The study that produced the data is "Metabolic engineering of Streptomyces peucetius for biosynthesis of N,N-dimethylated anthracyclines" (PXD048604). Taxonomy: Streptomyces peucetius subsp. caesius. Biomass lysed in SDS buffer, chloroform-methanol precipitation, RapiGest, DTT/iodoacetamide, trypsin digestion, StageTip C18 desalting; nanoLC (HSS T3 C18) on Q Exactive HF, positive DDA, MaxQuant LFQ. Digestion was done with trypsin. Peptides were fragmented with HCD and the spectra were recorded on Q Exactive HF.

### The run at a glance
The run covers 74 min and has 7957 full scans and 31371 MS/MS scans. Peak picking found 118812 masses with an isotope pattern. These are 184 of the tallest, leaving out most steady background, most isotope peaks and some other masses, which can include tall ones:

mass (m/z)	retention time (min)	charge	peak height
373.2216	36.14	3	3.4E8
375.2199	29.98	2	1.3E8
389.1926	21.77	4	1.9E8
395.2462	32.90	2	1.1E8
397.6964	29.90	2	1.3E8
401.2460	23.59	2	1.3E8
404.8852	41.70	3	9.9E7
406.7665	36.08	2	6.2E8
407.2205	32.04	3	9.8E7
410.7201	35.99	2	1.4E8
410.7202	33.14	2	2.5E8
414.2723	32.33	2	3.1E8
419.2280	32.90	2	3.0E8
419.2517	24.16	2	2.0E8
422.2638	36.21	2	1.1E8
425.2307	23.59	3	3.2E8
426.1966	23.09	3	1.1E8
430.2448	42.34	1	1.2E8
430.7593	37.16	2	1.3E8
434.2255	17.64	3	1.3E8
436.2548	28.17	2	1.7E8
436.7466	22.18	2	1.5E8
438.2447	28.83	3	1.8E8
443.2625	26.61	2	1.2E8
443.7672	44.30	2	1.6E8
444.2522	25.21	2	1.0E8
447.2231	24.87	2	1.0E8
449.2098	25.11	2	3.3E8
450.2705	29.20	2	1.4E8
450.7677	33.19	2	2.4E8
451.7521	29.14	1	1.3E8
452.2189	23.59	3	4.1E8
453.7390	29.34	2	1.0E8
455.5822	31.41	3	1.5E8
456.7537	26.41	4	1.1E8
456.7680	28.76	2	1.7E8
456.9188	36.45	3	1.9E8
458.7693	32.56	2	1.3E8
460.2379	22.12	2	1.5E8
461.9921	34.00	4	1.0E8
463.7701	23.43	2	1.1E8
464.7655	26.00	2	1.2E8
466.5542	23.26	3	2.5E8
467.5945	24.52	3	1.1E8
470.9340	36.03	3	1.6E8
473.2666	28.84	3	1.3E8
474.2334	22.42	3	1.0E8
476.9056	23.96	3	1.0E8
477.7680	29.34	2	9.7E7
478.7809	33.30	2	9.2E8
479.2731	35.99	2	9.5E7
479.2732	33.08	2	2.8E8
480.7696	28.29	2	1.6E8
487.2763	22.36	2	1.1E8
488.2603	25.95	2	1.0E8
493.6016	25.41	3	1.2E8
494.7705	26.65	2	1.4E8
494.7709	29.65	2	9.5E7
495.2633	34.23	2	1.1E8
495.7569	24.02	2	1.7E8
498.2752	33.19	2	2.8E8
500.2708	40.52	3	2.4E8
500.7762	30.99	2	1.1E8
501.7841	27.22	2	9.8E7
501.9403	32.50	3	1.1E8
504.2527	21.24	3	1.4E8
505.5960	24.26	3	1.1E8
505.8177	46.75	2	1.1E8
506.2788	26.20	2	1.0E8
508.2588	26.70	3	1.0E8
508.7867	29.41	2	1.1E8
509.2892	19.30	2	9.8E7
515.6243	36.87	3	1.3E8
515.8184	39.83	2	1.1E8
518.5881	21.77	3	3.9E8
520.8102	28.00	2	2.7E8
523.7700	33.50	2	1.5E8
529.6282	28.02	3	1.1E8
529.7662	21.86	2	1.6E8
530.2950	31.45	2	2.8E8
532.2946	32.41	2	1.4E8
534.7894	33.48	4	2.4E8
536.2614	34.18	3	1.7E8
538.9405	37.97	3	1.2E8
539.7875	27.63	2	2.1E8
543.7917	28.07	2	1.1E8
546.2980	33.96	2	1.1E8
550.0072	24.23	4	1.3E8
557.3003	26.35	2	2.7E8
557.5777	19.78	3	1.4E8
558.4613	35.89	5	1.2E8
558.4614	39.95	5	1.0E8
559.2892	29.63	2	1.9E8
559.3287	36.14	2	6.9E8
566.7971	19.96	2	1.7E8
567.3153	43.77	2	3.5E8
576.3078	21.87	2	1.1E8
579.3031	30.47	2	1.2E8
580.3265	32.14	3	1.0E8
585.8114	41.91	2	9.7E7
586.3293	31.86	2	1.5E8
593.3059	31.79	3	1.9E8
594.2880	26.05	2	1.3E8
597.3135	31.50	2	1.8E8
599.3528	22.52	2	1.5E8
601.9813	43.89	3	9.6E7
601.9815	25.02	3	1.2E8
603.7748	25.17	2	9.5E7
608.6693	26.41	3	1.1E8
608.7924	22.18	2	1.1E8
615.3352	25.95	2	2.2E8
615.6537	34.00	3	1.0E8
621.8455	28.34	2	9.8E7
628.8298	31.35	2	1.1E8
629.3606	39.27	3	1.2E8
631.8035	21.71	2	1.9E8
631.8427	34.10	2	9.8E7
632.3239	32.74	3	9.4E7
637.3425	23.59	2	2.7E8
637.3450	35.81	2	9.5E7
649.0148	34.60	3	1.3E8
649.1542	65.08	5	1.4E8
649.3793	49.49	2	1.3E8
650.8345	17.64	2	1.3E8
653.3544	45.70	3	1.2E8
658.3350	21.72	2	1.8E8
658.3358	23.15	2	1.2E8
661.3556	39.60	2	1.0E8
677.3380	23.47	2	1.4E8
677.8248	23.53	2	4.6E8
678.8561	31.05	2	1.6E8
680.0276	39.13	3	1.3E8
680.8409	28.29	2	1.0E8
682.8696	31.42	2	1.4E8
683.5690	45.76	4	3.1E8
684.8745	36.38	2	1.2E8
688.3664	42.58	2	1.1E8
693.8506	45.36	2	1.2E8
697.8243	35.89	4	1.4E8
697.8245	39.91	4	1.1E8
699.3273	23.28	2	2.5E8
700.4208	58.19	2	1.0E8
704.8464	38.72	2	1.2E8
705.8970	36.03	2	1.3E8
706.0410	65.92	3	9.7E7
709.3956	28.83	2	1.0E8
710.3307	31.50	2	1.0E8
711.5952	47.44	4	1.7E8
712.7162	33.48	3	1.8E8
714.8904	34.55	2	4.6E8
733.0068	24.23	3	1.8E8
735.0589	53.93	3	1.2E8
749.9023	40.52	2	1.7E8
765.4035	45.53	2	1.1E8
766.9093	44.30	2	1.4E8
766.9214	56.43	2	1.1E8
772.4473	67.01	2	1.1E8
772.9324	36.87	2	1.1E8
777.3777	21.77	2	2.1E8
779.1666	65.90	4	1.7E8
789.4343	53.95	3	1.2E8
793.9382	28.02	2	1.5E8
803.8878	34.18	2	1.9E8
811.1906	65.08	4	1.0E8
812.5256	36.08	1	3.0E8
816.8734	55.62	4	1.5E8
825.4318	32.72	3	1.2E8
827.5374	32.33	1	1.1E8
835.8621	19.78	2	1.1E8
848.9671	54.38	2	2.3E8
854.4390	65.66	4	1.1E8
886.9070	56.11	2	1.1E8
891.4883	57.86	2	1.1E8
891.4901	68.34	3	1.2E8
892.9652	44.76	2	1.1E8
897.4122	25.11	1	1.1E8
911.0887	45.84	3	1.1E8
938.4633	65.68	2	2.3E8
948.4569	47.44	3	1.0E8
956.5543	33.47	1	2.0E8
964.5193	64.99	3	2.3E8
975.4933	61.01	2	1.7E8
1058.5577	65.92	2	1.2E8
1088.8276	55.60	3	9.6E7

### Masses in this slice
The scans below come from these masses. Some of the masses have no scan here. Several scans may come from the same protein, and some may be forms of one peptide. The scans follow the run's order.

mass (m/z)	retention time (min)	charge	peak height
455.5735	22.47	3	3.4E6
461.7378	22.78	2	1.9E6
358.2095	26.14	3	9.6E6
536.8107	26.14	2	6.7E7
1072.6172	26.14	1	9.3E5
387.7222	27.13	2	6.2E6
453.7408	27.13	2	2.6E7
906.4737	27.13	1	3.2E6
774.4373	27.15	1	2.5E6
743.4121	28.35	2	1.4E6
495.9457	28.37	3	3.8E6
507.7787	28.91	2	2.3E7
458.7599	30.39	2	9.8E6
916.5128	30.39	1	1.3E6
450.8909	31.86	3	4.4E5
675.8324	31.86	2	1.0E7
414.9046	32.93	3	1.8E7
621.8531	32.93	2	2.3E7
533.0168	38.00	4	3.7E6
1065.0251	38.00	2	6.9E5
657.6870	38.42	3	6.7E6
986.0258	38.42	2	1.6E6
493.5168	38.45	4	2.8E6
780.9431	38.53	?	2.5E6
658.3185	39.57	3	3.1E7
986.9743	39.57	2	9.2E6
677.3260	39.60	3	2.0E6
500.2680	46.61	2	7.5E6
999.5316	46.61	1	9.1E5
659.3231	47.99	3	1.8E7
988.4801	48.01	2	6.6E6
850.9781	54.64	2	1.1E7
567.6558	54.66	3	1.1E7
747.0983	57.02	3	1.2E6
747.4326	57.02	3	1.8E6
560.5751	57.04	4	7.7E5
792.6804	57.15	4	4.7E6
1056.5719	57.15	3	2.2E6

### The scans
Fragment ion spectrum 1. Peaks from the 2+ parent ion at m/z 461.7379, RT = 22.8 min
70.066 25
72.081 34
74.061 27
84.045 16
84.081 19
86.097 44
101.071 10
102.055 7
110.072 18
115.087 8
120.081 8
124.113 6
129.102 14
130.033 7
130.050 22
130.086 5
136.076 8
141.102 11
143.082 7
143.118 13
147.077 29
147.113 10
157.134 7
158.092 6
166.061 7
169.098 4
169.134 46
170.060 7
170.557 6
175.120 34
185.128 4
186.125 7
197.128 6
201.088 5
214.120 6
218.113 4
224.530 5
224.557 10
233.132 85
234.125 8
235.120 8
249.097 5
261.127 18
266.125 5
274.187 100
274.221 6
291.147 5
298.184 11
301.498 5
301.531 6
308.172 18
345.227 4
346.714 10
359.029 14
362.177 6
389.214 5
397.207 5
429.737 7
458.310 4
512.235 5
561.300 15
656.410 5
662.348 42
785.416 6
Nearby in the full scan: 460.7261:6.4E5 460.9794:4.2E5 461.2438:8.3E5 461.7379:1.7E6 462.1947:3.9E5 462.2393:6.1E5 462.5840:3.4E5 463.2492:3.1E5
Best candidate: M[Oxidation]ITTADVR
How sure: very high, 99%
Peak annotations: 274.187: y2, 233.132: a2, 86.097: immonium L/I, 662.348: y6, 72.081: immonium V, 175.120: y1, 74.061: immonium T, 261.127: b2, 561.300: y5, 429.737: precursor-CH4SO(2+), 197.128: b2-CH4SO, 158.092: y1-NH3, 362.177: b3, 389.214: y3

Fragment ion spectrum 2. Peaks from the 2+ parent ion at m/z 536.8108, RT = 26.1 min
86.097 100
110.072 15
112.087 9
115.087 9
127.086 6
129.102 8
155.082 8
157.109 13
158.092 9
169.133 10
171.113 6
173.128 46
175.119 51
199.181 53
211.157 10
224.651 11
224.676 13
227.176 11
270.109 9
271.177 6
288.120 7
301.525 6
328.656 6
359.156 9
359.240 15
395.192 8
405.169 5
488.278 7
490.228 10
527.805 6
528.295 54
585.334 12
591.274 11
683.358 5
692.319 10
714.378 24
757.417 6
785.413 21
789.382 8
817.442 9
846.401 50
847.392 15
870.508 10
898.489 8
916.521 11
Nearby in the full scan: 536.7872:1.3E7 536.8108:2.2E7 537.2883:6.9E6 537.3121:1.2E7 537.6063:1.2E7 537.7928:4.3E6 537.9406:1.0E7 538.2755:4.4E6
Best candidate: RVTVEEAIR
How sure: very high, 99%
Peak annotations: 86.097: immonium L/I, 528.295: precursor-NH3(2+), 175.119: y1, 714.378: b6, 785.413: b7, 359.240: y3, 157.109: y1-H2O, 585.334: b5, 916.521: y8, 870.508: a8, 112.087: immonium R-NH3, 817.442: y7, 158.092: y1-NH3, 898.489: b8, 488.278: y4, 757.417: a7, 271.177: y2-NH3, 527.805: precursor-H2O(2+)

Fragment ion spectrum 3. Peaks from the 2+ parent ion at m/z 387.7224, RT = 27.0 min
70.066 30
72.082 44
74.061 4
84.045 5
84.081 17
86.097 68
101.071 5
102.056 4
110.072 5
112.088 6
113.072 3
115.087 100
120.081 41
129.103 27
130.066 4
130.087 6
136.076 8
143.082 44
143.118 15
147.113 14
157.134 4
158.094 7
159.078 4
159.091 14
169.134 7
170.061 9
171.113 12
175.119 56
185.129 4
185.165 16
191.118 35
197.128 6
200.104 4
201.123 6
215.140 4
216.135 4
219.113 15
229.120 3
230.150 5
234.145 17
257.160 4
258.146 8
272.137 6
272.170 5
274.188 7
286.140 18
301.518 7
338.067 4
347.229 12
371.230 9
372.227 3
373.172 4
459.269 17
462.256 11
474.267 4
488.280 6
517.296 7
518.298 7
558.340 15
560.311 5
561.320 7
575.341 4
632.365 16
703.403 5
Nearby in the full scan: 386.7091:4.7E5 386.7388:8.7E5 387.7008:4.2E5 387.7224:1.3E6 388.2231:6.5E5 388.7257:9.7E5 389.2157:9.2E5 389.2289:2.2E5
Best candidate: AAGLDLSK
How sure: very high, 99%
Peak annotations: 115.087: a2, 86.097: immonium L/I, 143.082: b2, 129.103: y1-H2O, 286.140: int GLD, 84.081: immonium K-NH3, 234.145: y2, 632.365: y6, 147.113: y1, 347.229: y3, 462.256: y4, 130.087: y1-NH3, 703.403: y7, 200.104: b3, 216.135: y2-H2O, 575.341: y5

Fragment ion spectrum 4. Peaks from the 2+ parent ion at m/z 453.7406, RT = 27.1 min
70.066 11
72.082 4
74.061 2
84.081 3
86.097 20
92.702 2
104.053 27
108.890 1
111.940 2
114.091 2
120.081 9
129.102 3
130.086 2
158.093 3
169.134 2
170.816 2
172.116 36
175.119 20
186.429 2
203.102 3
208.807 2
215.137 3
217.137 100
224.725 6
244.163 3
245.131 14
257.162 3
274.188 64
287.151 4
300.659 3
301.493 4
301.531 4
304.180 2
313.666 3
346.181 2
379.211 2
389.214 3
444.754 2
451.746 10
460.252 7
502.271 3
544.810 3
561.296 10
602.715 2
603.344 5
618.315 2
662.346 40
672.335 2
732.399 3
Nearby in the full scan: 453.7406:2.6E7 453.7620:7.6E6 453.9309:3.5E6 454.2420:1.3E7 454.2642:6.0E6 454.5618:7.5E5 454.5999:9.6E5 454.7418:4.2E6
Relative to scan 1, this peptide measures about 15.99 Da lighter. Recurring here: that scan's y1, y2, y3, y5 and y6. Shifted by that mass: scan 1's b2 to 245.131, b3 to 346.181.
Best candidate: MITTADVR
How sure: very high, 99%
Peak annotations: 217.137: a2, 274.188: y2, 662.346: y6, 104.053: immonium M, 86.097: immonium L/I, 175.119: y1, 245.131: b2, 561.296: y5, 460.252: y4, 72.082: immonium V, 158.093: y1-NH3, 215.137: int IT, 389.214: y3, 203.102: int TT, 257.162: y2-NH3, 74.061: immonium T, 346.181: b3, 379.211: y7-H2O(2+)

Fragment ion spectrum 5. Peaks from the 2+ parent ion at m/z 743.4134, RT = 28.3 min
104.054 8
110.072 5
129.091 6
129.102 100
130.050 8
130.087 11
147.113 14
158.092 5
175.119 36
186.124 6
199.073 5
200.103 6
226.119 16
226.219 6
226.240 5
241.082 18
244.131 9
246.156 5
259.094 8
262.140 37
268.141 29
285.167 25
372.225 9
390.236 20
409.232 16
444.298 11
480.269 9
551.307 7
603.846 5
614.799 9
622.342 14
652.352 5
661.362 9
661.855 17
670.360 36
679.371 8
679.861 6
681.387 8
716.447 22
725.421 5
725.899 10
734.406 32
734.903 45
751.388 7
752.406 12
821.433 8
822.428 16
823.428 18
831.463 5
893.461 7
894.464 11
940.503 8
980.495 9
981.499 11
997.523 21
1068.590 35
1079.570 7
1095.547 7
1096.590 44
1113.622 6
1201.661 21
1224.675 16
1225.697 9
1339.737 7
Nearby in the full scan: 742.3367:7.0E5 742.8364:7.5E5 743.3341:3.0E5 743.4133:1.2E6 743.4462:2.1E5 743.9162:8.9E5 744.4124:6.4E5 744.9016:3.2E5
Best candidate: QRPLWASTGVKDK
How sure: very high, 99%
Peak annotations: 129.102: y1-H2O, 734.903: precursor-NH3(2+), 1096.590: b10, 262.140: y2, 670.360: b12(2+), 1068.590: a10, 734.406: y7, 268.141: b2-NH3, 285.167: b2, 997.523: b9, 1201.661: y11, 390.236: y3, 1224.675: b11, 822.428: b7-NH3, 147.113: y1, 130.087: y1-NH3, 981.499: b9-NH3+i, 372.225: y3-H2O, 244.131: y2-H2O, 980.495: b9-NH3, 661.362: b12-H2O(2+), 681.387: b5, 940.503: b8, 1079.570: b10-NH3, 603.846: b11-H2O(2+)

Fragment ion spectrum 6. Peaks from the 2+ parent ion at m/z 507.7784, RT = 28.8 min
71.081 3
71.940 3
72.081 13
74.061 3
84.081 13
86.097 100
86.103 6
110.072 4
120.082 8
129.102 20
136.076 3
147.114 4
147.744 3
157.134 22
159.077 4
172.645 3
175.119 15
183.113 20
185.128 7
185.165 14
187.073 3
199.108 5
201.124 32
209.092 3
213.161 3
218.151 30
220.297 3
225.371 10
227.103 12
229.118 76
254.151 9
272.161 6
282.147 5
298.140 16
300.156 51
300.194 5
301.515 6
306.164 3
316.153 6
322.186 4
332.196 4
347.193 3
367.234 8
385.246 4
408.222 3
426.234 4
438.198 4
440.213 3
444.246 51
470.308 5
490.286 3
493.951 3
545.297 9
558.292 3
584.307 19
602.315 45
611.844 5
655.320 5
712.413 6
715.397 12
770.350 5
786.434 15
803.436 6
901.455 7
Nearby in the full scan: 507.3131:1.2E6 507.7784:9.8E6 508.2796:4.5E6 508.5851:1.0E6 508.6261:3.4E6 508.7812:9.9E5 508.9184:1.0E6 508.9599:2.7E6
Best candidate: LDALGTPEAK
How sure: low, 50%
Other possibilities: IDALGTPEAK, low, 50%
The I/L forms fit the peaks equally well.
Peak annotations under the best match: 86.097: immonium L/I, 229.118: b2, 444.246: y4, 300.156: b3, 602.315: y6, 201.124: a2, 218.151: y2, 157.134: int AL-CO, 129.102: y1-H2O, 584.307: y6-H2O, 298.140: int PEA, 786.434: y8, 84.081: immonium K-NH3, 715.397: y7, 227.103: int PE, 545.297: y5, 901.455: y9, 185.128: int AL, 272.161: a3, 199.108: int TP, 282.147: b3-H2O, 426.234: y4-H2O, 159.077: int GT, 147.114: y1, 347.193: y3, 209.092: int PE-H2O, 74.061: immonium T, 187.073: int DA

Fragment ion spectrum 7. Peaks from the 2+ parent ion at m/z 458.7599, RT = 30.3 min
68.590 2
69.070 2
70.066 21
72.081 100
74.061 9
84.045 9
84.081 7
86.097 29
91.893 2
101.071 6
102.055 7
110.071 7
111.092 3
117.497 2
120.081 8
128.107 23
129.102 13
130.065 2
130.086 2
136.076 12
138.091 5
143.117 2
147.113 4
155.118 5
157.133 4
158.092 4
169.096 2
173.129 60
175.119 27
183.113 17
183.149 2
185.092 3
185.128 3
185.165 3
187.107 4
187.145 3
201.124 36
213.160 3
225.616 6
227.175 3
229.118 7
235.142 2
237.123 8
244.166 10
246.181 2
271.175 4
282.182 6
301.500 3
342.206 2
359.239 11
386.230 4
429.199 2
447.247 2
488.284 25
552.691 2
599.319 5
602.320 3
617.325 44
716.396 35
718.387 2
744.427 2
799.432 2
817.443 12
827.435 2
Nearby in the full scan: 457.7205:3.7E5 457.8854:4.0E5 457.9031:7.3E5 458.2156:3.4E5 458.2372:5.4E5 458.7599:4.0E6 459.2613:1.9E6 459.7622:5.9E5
Against scan 2, the neutral mass is about 156.10 Da lighter. Recurring here: scan 2's y1, y3, y4 and y7.
Best candidate: VTVEEAIR
How sure: very high, 99%
Peak annotations: 72.081: immonium V, 173.129: a2, 617.325: y5, 201.124: b2, 716.396: y6, 86.097: immonium L/I, 175.119: y1, 488.284: y4, 183.113: b2-H2O, 817.443: y7, 359.239: y3, 74.061: immonium T, 84.045: immonium E-H2O, 102.055: immonium E, 229.118: int VE, 282.182: b3-H2O, 599.319: y5-H2O, 271.175: y2-NH3, 158.092: y1-NH3, 157.133: int AI-CO, 185.128: int AI, 799.432: y7-H2O, 429.199: int VEEA

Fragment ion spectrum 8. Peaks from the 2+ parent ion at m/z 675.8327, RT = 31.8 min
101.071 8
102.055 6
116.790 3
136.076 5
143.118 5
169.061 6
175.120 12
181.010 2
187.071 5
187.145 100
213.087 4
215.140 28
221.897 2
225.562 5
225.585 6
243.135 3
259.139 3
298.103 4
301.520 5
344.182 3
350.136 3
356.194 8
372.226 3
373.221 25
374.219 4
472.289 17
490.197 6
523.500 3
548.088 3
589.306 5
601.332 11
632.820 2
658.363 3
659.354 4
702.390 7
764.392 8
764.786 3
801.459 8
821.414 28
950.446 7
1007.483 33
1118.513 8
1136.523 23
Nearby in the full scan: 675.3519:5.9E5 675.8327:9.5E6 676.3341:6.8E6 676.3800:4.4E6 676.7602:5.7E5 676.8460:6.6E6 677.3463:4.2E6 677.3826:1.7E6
Best candidate: TLEGEGYEVPTR
How sure: very high, 99%
Peak annotations: 187.145: a2, 1007.483: y9, 821.414: y7, 215.140: b2, 373.221: y3, 1136.523: y10, 472.289: y4, 175.120: y1, 601.332: y5, 764.392: y6, 356.194: y3-NH3, 1118.513: y10-H2O, 102.055: immonium E, 169.061: int EG-H2O, 136.076: immonium Y, 187.071: int EG, 259.139: y2-NH3, 350.136: int EGY, 344.182: b3, 243.135: int LE

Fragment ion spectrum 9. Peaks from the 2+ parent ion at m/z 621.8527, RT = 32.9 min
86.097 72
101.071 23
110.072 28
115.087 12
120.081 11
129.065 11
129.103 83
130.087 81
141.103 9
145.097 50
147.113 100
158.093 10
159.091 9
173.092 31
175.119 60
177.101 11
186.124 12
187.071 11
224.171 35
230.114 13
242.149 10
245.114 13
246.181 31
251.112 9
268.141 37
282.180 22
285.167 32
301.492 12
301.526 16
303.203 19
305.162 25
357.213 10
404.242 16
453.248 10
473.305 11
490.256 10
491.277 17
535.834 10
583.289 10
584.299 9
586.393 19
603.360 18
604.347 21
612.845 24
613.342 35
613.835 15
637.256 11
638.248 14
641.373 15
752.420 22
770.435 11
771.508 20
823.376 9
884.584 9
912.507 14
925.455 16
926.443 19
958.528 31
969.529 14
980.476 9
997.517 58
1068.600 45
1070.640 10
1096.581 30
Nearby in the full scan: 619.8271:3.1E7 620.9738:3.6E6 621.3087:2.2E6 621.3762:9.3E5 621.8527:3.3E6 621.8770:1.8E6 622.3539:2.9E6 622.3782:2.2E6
Against scan 5, the neutral mass is about 243.12 Da lighter. Recurring here: that scan's b2, b9, b10 and y1. Shifted by that mass: that scan's y7 to 491.277 (y5 here), y11 to 958.528 (y9 here).
Best candidate: QRPLWASTGVK
How sure: very high, 99%
Peak annotations: 147.113: y1, 129.103: y1-H2O, 130.087: y1-NH3, 86.097: immonium L/I, 997.517: b9, 268.141: b2-NH3, 613.342: precursor-NH3(2+), 285.167: b2, 958.528: y9, 246.181: y2, 1096.581: b10, 612.845: precursor-H2O(2+), 101.071: a1, 752.420: b6, 303.203: y3, 491.277: y5, 404.242: y4, 969.529: a9, 490.256: b9-H2O(2+), 159.091: immonium W, 980.476: b9-NH3

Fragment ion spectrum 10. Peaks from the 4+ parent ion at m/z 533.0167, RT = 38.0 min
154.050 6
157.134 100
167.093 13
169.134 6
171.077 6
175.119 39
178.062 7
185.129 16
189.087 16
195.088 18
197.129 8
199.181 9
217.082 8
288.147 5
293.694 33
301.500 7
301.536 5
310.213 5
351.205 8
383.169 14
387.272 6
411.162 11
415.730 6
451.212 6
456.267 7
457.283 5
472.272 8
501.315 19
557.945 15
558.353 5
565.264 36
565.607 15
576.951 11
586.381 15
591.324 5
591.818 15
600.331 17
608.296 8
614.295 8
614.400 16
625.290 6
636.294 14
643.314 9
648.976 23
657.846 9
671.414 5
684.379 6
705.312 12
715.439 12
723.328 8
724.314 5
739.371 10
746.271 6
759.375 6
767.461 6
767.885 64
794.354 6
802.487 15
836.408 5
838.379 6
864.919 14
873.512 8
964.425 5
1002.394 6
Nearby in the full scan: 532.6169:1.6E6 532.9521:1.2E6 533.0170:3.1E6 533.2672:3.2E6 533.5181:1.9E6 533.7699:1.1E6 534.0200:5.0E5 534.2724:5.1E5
Best candidate: AISEGHGYDQQLEDLAARR
How sure: very high, 99%
Peak annotations: 157.134: a2, 767.885: y13(2+), 175.119: y1, 293.694: y5(2+), 648.976: y17(3+), 195.088: int GH, 600.331: y10(2+), 189.087: int SE-CO, 185.129: b2, 591.818: y10-NH3(2+), 586.381: y5, 557.945: y14(3+), 864.919: y15(2+), 167.093: int GH-CO, 411.162: int SEGH, 576.951: y15(3+), 739.371: y12(2+), 657.846: y11(2+), 472.272: y8(2+), 351.205: y6(2+), 217.082: int SE, 456.267: y4-NH3, 415.730: y7(2+), 759.375: y13-NH3(2+), 684.379: y6-NH3, 591.324: y10-H2O(2+), 836.408: y14(2+)

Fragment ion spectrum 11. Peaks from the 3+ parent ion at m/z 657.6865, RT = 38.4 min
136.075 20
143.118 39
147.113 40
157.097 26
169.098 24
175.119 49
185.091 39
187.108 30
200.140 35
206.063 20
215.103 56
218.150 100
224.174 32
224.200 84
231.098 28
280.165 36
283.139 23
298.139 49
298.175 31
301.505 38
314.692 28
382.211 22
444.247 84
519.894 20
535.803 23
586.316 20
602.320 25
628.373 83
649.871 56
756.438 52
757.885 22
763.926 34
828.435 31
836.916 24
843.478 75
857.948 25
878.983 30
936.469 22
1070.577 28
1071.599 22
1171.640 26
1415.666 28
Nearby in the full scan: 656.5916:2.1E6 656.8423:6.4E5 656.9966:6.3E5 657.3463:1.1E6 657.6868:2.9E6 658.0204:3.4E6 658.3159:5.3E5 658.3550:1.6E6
Best candidate: VDTEIDKRLDALGTPEAK
How sure: low, 45%
Other possibilities: VDTEIDKRIDALGTPEAK, low, 45%
The I/L forms fit the peaks equally well.
Peak annotations under the best match: 218.150: y2, 444.247: y4, 649.871: y12(2+), 215.103: b2, 298.139: b3-H2O, 147.113: y1, 200.140: y2-H2O, 763.926: y14(2+), 187.108: a2, 878.983: y16(2+), 1070.577: b9, 602.320: y6, 535.803: b9(2+)

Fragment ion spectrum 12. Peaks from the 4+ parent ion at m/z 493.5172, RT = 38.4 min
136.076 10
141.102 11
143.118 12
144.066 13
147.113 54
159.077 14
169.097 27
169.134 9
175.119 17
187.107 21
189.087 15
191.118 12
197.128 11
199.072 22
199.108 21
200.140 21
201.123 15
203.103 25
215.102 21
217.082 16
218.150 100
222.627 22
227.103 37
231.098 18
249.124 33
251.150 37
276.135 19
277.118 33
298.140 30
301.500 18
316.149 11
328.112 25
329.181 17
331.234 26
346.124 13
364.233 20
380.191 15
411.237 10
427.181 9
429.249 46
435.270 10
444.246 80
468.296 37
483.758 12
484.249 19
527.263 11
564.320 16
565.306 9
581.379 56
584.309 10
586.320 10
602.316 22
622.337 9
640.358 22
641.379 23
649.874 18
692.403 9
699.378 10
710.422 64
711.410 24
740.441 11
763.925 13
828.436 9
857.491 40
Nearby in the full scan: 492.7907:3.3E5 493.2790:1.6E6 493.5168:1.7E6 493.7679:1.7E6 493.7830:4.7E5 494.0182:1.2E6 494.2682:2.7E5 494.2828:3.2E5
Best candidate: VDTEIDKRLDALGTPEAK
How sure: low, 45%
Other possibilities: VDTEIDKRIDALGTPEAK, low, 45%
The I/L forms fit the peaks equally well.
Peak annotations under the best match: 218.150: y2, 444.246: y4, 147.113: y1, 298.140: b3-H2O, 328.112: int DTE-H2O, 222.627: y4(2+), 602.316: y6, 215.102: b2, 187.107: a2, 200.140: y2-H2O, 649.874: y12(2+), 329.181: y3-H2O, 201.123: y2-NH3, 346.124: int DTE, 763.925: y14(2+), 316.149: b3, 584.309: y6-H2O, 586.320: y16(3+), 427.181: b4-H2O

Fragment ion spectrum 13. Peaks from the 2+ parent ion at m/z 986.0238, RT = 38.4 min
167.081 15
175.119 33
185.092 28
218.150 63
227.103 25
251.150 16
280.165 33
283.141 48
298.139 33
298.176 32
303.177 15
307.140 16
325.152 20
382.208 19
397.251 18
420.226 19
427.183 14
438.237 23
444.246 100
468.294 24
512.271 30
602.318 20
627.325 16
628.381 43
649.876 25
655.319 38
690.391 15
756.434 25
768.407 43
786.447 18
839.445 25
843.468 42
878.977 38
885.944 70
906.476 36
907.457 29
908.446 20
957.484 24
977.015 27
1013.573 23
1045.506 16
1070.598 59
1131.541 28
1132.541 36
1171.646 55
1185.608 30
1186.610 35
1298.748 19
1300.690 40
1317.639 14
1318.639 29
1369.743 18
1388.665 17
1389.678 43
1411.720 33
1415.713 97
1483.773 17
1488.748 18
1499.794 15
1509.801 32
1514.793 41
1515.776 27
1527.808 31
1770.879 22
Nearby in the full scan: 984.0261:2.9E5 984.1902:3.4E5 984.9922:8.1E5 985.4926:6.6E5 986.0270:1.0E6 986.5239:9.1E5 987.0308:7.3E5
Best candidate: VDTEIDKRLDALGTPEAK
How sure: low, 45%
Other possibilities: VDTEIDKRIDALGTPEAK, low, 45%
The I/L forms fit the peaks equally well.
Peak annotations under the best match: 444.246: y4, 218.150: y2, 1070.598: b9, 878.977: y16(2+), 1186.610: b10+i, 298.139: b3-H2O, 1509.801: b14-H2O, 1527.808: b14, 1185.608: b10, 977.015: precursor-H2O(2+), 649.876: y12(2+), 602.318: y6, 1298.748: y12, 1369.743: b12, 786.447: y8, 427.183: b4-H2O
Apparently also in the isolation window: SAPSLVDETGGLSGAPVKER (2+), giving 175.119: y1, 628.381: y5, 756.434: y7, 843.468: y8, 1013.573: y10, 1171.646: y12, 1300.690: y13, 1415.713: y14, 1514.793: y15

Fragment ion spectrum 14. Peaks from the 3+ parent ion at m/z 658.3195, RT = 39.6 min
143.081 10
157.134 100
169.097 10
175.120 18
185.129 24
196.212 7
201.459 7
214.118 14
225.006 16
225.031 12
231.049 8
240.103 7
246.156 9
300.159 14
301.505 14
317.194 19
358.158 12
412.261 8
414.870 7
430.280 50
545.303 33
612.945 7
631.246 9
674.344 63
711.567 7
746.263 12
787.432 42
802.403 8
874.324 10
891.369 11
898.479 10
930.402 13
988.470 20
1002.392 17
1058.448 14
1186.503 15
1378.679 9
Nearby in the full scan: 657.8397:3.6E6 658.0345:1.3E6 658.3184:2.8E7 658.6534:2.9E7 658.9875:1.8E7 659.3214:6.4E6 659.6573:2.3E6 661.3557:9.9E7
Relative to scan 10, the neutral mass is about 156.10 Da lighter. Shared peaks include that scan's b2 and y1. Shifted by that mass: scan 10's y5 to 430.280 (y4 here).
Best candidate: AISEGHGYDQQLEDLAAR
How sure: very high, 99%
Peak annotations: 157.134: a2, 674.344: y6, 430.280: y4, 787.432: y7, 545.303: y5, 185.129: b2, 317.194: y3, 175.120: y1, 1186.503: b11, 1058.448: b10, 930.402: b9, 358.158: int LED, 143.081: int AA, 898.479: y8-NH3, 1378.679: y12, 246.156: y2

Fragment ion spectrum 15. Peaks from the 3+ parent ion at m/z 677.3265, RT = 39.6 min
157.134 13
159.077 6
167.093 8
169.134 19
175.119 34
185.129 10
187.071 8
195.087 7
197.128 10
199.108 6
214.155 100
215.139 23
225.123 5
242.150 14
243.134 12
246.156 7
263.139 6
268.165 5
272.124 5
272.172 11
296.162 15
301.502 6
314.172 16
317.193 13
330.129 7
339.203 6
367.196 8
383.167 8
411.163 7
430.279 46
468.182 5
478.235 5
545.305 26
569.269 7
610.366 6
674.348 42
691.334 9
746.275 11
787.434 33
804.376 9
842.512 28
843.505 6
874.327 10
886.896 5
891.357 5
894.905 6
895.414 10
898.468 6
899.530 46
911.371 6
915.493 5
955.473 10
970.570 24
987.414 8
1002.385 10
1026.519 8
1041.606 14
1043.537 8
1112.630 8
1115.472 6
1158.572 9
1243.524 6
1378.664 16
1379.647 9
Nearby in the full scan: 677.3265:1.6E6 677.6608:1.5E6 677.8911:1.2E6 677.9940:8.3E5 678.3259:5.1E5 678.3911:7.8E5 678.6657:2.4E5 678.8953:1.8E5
Compared with scan 14, the neutral mass is about 57.02 Da heavier. Recurring here: that scan's y1, y2, y3, y4, y5, y6, y7 and y12. Moved by the same mass: scan 14's b2 to 242.150, b9 to 987.414, b10 to 1115.472, b11 to 1243.524.
Best candidate: [Carbamidomethyl]-AISEGHGYDQQLEDLAAR
How sure: moderate, 70%
Other possibilities: none of these, very low, 30%
Peak annotations: 214.155: a2, 430.279: y4, 674.348: y6, 175.119: y1, 787.434: y7, 545.305: y5, 215.139: int LE-CO, 1378.664: y12, 242.150: b2, 317.193: y3, 157.134: int LA-CO, 243.134: int LE, 185.129: int LA, 895.414: y16(2+)+i, 1158.572: y10, 1026.519: y9-NH3, 1043.537: y9, 187.071: int EG, 167.093: int GH-CO, 987.414: b9, 246.156: y2, 411.163: int SEGH, 195.087: int GH, 898.468: y8-NH3, 1115.472: b10, 159.077: int EG-CO, 1243.524: b11, 894.905: y16(2+), 915.493: y8, 225.123: int LE-H2O

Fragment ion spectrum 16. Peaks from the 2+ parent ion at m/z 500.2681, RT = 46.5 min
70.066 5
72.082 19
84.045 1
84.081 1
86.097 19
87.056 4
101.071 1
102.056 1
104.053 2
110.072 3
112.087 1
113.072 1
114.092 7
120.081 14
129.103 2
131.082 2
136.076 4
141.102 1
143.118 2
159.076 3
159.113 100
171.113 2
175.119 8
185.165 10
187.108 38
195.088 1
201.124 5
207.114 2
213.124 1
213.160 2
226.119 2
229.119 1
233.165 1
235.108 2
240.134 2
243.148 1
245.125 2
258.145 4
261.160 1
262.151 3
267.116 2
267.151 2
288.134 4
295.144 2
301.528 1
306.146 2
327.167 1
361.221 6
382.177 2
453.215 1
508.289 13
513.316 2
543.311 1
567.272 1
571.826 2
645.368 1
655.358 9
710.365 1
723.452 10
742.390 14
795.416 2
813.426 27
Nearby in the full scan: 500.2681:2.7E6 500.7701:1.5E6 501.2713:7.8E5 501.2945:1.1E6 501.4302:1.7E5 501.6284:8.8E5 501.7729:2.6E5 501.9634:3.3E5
Best candidate: SVASFFVSR
How sure: very high, 99%
Peak annotations: 159.113: a2, 187.108: b2, 813.426: y7, 72.082: immonium V, 120.081: immonium F, 742.390: y6, 508.289: y4, 655.358: y5, 175.119: y1, 361.221: y3, 258.145: b3, 288.134: int ASF-H2O, 159.076: int AS, 262.151: y2, 245.125: y2-NH3, 207.114: int SF-CO, 795.416: y7-H2O, 295.144: int FF, 306.146: int ASF, 143.118: int VA-CO, 267.151: int FF-CO, 131.082: int AS-CO, 235.108: int SF, 171.113: int VA, 382.177: int SFF, 240.134: b3-H2O, 112.087: immonium R-NH3, 453.215: int ASFF, 327.167: b4-H2O

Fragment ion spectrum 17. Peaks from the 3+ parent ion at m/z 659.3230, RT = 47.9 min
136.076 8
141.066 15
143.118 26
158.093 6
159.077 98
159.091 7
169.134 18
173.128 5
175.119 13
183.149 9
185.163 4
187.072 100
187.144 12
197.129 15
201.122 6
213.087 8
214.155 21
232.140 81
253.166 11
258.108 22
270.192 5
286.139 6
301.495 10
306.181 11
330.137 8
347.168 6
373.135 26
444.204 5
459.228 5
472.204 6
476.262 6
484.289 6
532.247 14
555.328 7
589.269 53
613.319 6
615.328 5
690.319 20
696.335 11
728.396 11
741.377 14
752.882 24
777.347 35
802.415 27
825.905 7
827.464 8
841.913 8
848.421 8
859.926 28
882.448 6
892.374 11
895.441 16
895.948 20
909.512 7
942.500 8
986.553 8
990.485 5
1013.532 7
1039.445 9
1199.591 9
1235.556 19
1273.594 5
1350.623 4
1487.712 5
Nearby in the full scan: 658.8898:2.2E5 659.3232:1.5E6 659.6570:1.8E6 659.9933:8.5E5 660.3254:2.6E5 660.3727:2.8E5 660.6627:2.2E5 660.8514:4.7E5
Best candidate: DAADVLRPVFDSTGGQDGR
How sure: very high, 99%
Peak annotations: 187.072: b2, 159.077: a2, 232.140: y2, 589.269: y6, 777.347: y8, 859.926: y16(2+), 802.415: y15(2+), 373.135: b4, 752.882: y14(2+), 258.108: b3, 895.948: y17(2+)+i, 690.319: y7, 1235.556: y12, 169.134: int PV-CO, 895.441: y17(2+), 197.129: int PV, 532.247: y5, 175.119: y1, 892.374: y9, 696.335: y13(2+), 1039.445: y10, 330.137: y3-NH3, 158.093: y1-NH3, 286.139: int ADV, 484.289: int DVLR, 347.168: y3, 472.204: b5, 270.192: int LR, 1487.712: y14-NH3

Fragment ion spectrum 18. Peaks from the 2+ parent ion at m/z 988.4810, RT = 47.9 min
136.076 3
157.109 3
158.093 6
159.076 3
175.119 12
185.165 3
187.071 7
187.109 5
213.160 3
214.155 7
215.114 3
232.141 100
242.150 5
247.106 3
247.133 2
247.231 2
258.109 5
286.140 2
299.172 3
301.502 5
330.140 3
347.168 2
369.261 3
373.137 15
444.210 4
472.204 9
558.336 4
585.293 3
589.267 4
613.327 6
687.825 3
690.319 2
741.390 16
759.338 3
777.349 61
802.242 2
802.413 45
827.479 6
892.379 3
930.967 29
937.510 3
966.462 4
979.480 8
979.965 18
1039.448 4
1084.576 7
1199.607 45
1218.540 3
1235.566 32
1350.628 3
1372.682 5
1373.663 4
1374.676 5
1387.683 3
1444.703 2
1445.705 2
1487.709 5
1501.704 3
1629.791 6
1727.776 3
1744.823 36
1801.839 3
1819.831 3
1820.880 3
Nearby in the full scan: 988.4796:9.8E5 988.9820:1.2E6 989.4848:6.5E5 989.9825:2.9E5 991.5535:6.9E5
Same neutral mass as scan 17, in a different charge state and at about the same time. Shared peaks include scan 17's y3, y6, y7, y8, y9, y10, y12 and y15(2+).
Best candidate: DAADVLRPVFDSTGGQDGR
How sure: very high, 99%
Peak annotations: 232.141: y2, 777.349: y8, 1199.607: b11, 802.413: y15(2+), 1744.823: b17, 1235.566: y12, 930.967: y18(2+), 979.965: precursor-NH3(2+), 741.390: b7, 373.137: b4, 175.119: y1, 472.204: b5, 979.480: precursor-H2O(2+), 187.071: b2, 1084.576: b10, 158.093: y1-NH3, 1629.791: b16, 1374.676: y13-H2O+i, 1487.709: y14-NH3, 258.109: b3, 444.210: a5, 589.267: y6, 1373.663: y13-H2O, 1039.448: y10, 215.114: y2-NH3, 1727.776: b17-NH3, 892.379: y9, 330.140: y3-NH3, 369.261: int VLR, 1387.683: b13, 159.076: a2, 759.338: y8-H2O, 213.160: int VL, 937.510: b9, 687.825: y13-NH3(2+), 585.293: b6, 157.109: y1-H2O, 185.165: int VL-CO, 1218.540: y12-NH3, 1801.839: b18, 690.319: y7, 286.140: int ADV, 1445.705: b14+i, 1444.703: b14, 347.168: y3

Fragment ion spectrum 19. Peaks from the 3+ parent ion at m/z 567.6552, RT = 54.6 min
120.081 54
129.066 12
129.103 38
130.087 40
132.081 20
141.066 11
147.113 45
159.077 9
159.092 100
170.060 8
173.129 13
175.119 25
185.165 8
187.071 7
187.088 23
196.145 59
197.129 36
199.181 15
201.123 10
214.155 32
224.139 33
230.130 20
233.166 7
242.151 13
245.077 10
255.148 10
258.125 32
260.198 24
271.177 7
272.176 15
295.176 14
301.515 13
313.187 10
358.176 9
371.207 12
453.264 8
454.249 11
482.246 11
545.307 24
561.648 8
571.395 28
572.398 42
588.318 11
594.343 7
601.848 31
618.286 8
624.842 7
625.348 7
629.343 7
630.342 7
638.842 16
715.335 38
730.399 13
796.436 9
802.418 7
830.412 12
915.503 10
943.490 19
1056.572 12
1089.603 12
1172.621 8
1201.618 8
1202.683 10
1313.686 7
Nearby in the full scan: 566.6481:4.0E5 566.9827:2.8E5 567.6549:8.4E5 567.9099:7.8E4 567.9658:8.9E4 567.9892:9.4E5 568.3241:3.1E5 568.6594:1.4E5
Best candidate: QLAWLVDRPNTFIK
How sure: high, 90%
Peak annotations: 159.092: immonium W, 120.081: immonium F, 147.113: y1, 130.087: y1-NH3, 129.103: y1-H2O, 224.139: b2-H2O, 258.125: int AW, 214.155: a2, 601.848: y10(2+), 260.198: y2, 545.307: y9(2+), 230.130: int AW-CO, 638.842: b11-H2O(2+), 295.176: b3-H2O, 730.399: y12(2+), 242.151: b2, 371.207: int LAW, 1089.603: y9, 588.318: b10-H2O(2+), 482.246: b4-NH3, 1202.683: y10, 313.187: b3, 561.648: precursor-H2O(3+), 594.343: b5-H2O

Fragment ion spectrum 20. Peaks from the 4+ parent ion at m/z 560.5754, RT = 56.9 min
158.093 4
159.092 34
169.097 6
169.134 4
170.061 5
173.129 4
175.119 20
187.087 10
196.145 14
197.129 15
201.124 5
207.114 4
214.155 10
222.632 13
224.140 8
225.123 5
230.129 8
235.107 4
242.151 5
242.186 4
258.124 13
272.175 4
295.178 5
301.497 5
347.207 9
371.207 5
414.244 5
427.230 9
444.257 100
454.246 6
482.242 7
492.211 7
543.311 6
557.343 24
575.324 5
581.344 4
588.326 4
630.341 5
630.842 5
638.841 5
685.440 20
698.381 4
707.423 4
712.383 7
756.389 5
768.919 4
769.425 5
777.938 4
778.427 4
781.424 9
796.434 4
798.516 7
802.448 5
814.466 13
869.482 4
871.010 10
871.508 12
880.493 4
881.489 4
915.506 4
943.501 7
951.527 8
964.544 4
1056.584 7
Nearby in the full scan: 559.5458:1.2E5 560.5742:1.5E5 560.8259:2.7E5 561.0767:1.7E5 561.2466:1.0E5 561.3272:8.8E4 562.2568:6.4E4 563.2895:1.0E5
Relative to scan 19, the neutral mass is about 538.33 Da heavier. Shared peaks include scan 19's b2. Moved by the same mass, divided by the ion's charge: that scan's y1 to 685.440 (y6 here), y2 to 798.516 (y7 here), y9(2+) to 814.466 (y14(2+) here), y10(2+) to 871.010 (y15(2+) here).
Best candidate: QLAWLVDRPNTFIKIPATR
How sure: very high, 99%
Peak annotations: 444.257: y4, 159.092: immonium W, 557.343: y5, 685.440: y6, 175.119: y1, 222.632: y4(2+), 258.124: int AW, 814.466: y14(2+), 871.508: y15(2+)+i, 871.010: y15(2+), 214.155: a2, 347.207: y3, 427.230: y4-NH3, 224.140: b2-H2O, 230.129: int AW-CO, 798.516: y7, 482.242: b4-NH3, 712.383: b12-H2O(2+), 169.097: int PA, 543.311: y14(3+), 769.425: b13-NH3(2+), 638.841: b11-H2O(2+), 295.178: b3-H2O, 225.123: b2-NH3, 242.151: b2, 371.207: int LAW, 964.544: b8-H2O, 707.423: y12(2+), 242.186: int IK, 158.093: y1-NH3, 777.938: b13(2+), 588.326: b10-H2O(2+), 768.919: b13-H2O(2+)

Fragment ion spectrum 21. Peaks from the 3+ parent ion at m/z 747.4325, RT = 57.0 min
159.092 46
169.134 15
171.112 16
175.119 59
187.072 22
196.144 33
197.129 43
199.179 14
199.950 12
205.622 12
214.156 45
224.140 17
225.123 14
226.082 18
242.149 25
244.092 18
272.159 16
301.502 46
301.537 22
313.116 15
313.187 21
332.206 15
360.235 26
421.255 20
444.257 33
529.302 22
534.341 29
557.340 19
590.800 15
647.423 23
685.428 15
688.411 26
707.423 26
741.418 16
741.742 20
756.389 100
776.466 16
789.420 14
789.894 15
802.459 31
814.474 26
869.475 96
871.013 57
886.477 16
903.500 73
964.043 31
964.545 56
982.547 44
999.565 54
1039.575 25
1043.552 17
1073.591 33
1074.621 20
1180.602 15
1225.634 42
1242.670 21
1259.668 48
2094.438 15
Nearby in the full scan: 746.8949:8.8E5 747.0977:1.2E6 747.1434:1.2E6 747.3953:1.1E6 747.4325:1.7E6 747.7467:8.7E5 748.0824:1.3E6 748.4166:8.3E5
Best candidate: QLAWLVDRPNTFIKIPATR via the M+1 peak
How sure: very high, 99%
Peak annotations: 175.119: y1, 871.013: y15(2+), 964.545: b8-H2O, 999.565: y17(2+), 159.092: immonium W, 214.156: a2, 982.547: b8, 444.257: y4, 964.043: y16(2+), 707.423: y12(2+), 814.474: y14(2+), 242.149: b2, 313.187: b3, 557.340: y5, 224.140: b2-H2O, 741.418: precursor-NH3(3+), 685.428: y6, 225.123: b2-NH3

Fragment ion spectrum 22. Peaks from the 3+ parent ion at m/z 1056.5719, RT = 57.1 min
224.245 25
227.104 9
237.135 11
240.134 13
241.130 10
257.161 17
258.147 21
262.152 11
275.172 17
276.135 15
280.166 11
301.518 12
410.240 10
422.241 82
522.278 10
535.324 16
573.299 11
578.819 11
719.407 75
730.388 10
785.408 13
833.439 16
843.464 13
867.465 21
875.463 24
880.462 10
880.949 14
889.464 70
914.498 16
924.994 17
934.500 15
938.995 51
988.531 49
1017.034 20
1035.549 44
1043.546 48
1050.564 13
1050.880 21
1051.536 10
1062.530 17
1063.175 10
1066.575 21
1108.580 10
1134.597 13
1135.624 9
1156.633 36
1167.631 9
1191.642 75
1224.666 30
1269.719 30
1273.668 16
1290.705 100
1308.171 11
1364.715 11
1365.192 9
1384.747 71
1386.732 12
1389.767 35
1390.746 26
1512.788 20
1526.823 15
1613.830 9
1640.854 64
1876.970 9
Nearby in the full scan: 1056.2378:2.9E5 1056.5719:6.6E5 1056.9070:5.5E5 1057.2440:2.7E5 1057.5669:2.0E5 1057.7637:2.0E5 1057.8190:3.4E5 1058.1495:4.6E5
Best candidate: TRITSGNLAELIDQQHVVGVTTNPSIFQK via the M+1 peak
How sure: very high, 99%
Peak annotations: 1290.705: y12, 422.241: y3, 719.407: y6, 1191.642: y11, 1384.747: b13, 889.464: b16(2+), 1640.854: b15, 938.995: b17(2+), 988.531: b18(2+), 1043.546: b10, 1035.549: y9, 1156.633: b11, 1389.767: y13, 1269.719: b12, 1224.666: b23(2+), 258.147: y2-NH3, 1066.575: b20(2+), 1017.034: b19(2+), 1512.788: b14, 257.161: y2-H2O, 275.172: y2, 914.498: b9, 535.324: y4, 833.439: y7, 1273.668: y12-NH3, 276.135: int FQ, 934.500: y8, 1526.823: y14, 880.949: b16-NH3(2+), 1050.564: precursor-NH3(3+), 843.464: b8, 1134.597: y10, 573.299: int PSIFQ, 1308.171: b25-NH3(2+), 280.166: b5(2+), 578.819: b11(2+), 1364.715: b26-NH3(2+), 237.135: int HV, 880.462: b16-H2O(2+), 241.130: b2-NH3, 522.278: b10(2+), 1108.580: b21-NH3(2+), 730.388: b7, 1167.631: b22(2+), 1876.970: b17

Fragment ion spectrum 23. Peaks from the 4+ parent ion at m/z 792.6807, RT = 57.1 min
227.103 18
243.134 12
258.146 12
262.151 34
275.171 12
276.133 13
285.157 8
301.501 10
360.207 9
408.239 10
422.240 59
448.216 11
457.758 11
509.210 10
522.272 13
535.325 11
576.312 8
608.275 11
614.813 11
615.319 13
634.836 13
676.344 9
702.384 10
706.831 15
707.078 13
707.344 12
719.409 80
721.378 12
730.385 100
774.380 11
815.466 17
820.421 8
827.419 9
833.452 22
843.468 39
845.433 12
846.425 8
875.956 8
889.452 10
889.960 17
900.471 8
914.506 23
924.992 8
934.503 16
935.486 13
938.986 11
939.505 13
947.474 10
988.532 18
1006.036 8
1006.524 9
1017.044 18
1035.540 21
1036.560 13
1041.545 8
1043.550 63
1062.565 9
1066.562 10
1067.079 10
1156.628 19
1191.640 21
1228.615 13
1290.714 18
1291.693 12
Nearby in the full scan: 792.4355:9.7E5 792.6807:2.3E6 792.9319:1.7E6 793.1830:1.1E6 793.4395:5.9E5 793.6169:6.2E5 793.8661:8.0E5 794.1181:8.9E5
Best candidate: TRITSGNLAELIDQQHVVGVTTNPSIFQK via the M+1 peak
How sure: very high, 99%
Peak annotations: 730.385: b7, 719.409: y6, 1043.550: b10, 422.240: y3, 843.468: b8, 914.506: b9, 833.452: y7, 1035.540: y9, 1191.640: y11, 1156.628: b11, 1017.044: b19(2+), 1290.714: y12, 988.532: b18(2+), 889.960: b16(2+)+i, 934.503: y8, 276.133: int FQ, 522.272: b10(2+), 243.134: int EL, 258.146: y2-NH3, 275.171: y2, 535.325: y4, 938.986: b17(2+), 457.758: b9(2+), 509.210: int DQQH, 702.384: y6-NH3, 889.452: b16(2+), 1066.562: b20(2+), 360.207: y6(2+), 1062.565: y19(2+), 1006.036: y18(2+), 285.157: int GNL

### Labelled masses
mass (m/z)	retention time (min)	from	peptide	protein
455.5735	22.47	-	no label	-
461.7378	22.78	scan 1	M[Oxidation]ITTADVR	tal
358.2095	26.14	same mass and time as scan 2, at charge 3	RVTVEEAIR	tal
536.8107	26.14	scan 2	RVTVEEAIR	tal
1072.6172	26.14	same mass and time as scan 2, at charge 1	RVTVEEAIR	tal
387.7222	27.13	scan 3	AAGLDLSK	tal
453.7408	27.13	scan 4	MITTADVR	tal
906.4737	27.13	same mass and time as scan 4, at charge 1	MITTADVR	tal
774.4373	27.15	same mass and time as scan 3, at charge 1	AAGLDLSK	tal
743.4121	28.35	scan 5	QRPLWASTGVKDK	tal
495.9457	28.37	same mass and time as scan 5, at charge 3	QRPLWASTGVKDK	tal
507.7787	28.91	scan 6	LDALGTPEAK (I or L uncertain)	tal
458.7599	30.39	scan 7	VTVEEAIR	tal
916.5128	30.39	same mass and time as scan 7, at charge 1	VTVEEAIR	tal
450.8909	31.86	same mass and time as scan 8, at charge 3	TLEGEGYEVPTR	-
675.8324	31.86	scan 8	TLEGEGYEVPTR	-
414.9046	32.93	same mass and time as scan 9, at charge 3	QRPLWASTGVK	tal
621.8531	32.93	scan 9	QRPLWASTGVK	tal
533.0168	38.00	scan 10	AISEGHGYDQQLEDLAARR	tal
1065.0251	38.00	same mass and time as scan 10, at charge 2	AISEGHGYDQQLEDLAARR	tal
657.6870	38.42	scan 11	VDTEIDKRLDALGTPEAK (I or L uncertain)	tal
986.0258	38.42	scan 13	VDTEIDKRLDALGTPEAK (I or L uncertain)	tal
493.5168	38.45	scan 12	VDTEIDKRLDALGTPEAK (I or L uncertain)	tal
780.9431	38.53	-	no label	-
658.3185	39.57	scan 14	AISEGHGYDQQLEDLAAR	tal
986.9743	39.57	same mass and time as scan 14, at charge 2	AISEGHGYDQQLEDLAAR	tal
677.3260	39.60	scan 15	[Carbamidomethyl]-AISEGHGYDQQLEDLAAR (uncertain)	tal, if the peptide is right
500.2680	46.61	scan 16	SVASFFVSR	tal
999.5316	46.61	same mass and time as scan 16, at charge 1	SVASFFVSR	tal
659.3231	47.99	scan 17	DAADVLRPVFDSTGGQDGR	tal
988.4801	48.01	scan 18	DAADVLRPVFDSTGGQDGR	tal
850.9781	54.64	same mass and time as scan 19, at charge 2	QLAWLVDRPNTFIK	tal
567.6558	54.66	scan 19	QLAWLVDRPNTFIK	tal
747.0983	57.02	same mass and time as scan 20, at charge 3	QLAWLVDRPNTFIKIPATR	tal
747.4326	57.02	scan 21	QLAWLVDRPNTFIKIPATR via the M+1 peak	tal
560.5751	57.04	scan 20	QLAWLVDRPNTFIKIPATR	tal
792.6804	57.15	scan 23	TRITSGNLAELIDQQHVVGVTTNPSIFQK via the M+1 peak	tal
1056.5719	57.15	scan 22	TRITSGNLAELIDQQHVVGVTTNPSIFQK via the M+1 peak	tal

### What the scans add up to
- Scans 1, 2, 3, 4, 5, 6, 7, 9, 10, 11, 12, 13, 14, 16, 17, 18, 19, 20, 21, 22 and 23: 15 peptides of Transaldolase (tal, A0ABY6I3E7). These scans cover residues 23-105, 127-145, 188-195, 198-224 and 262-274 of its 372 residues. Scan 15 may belong here too.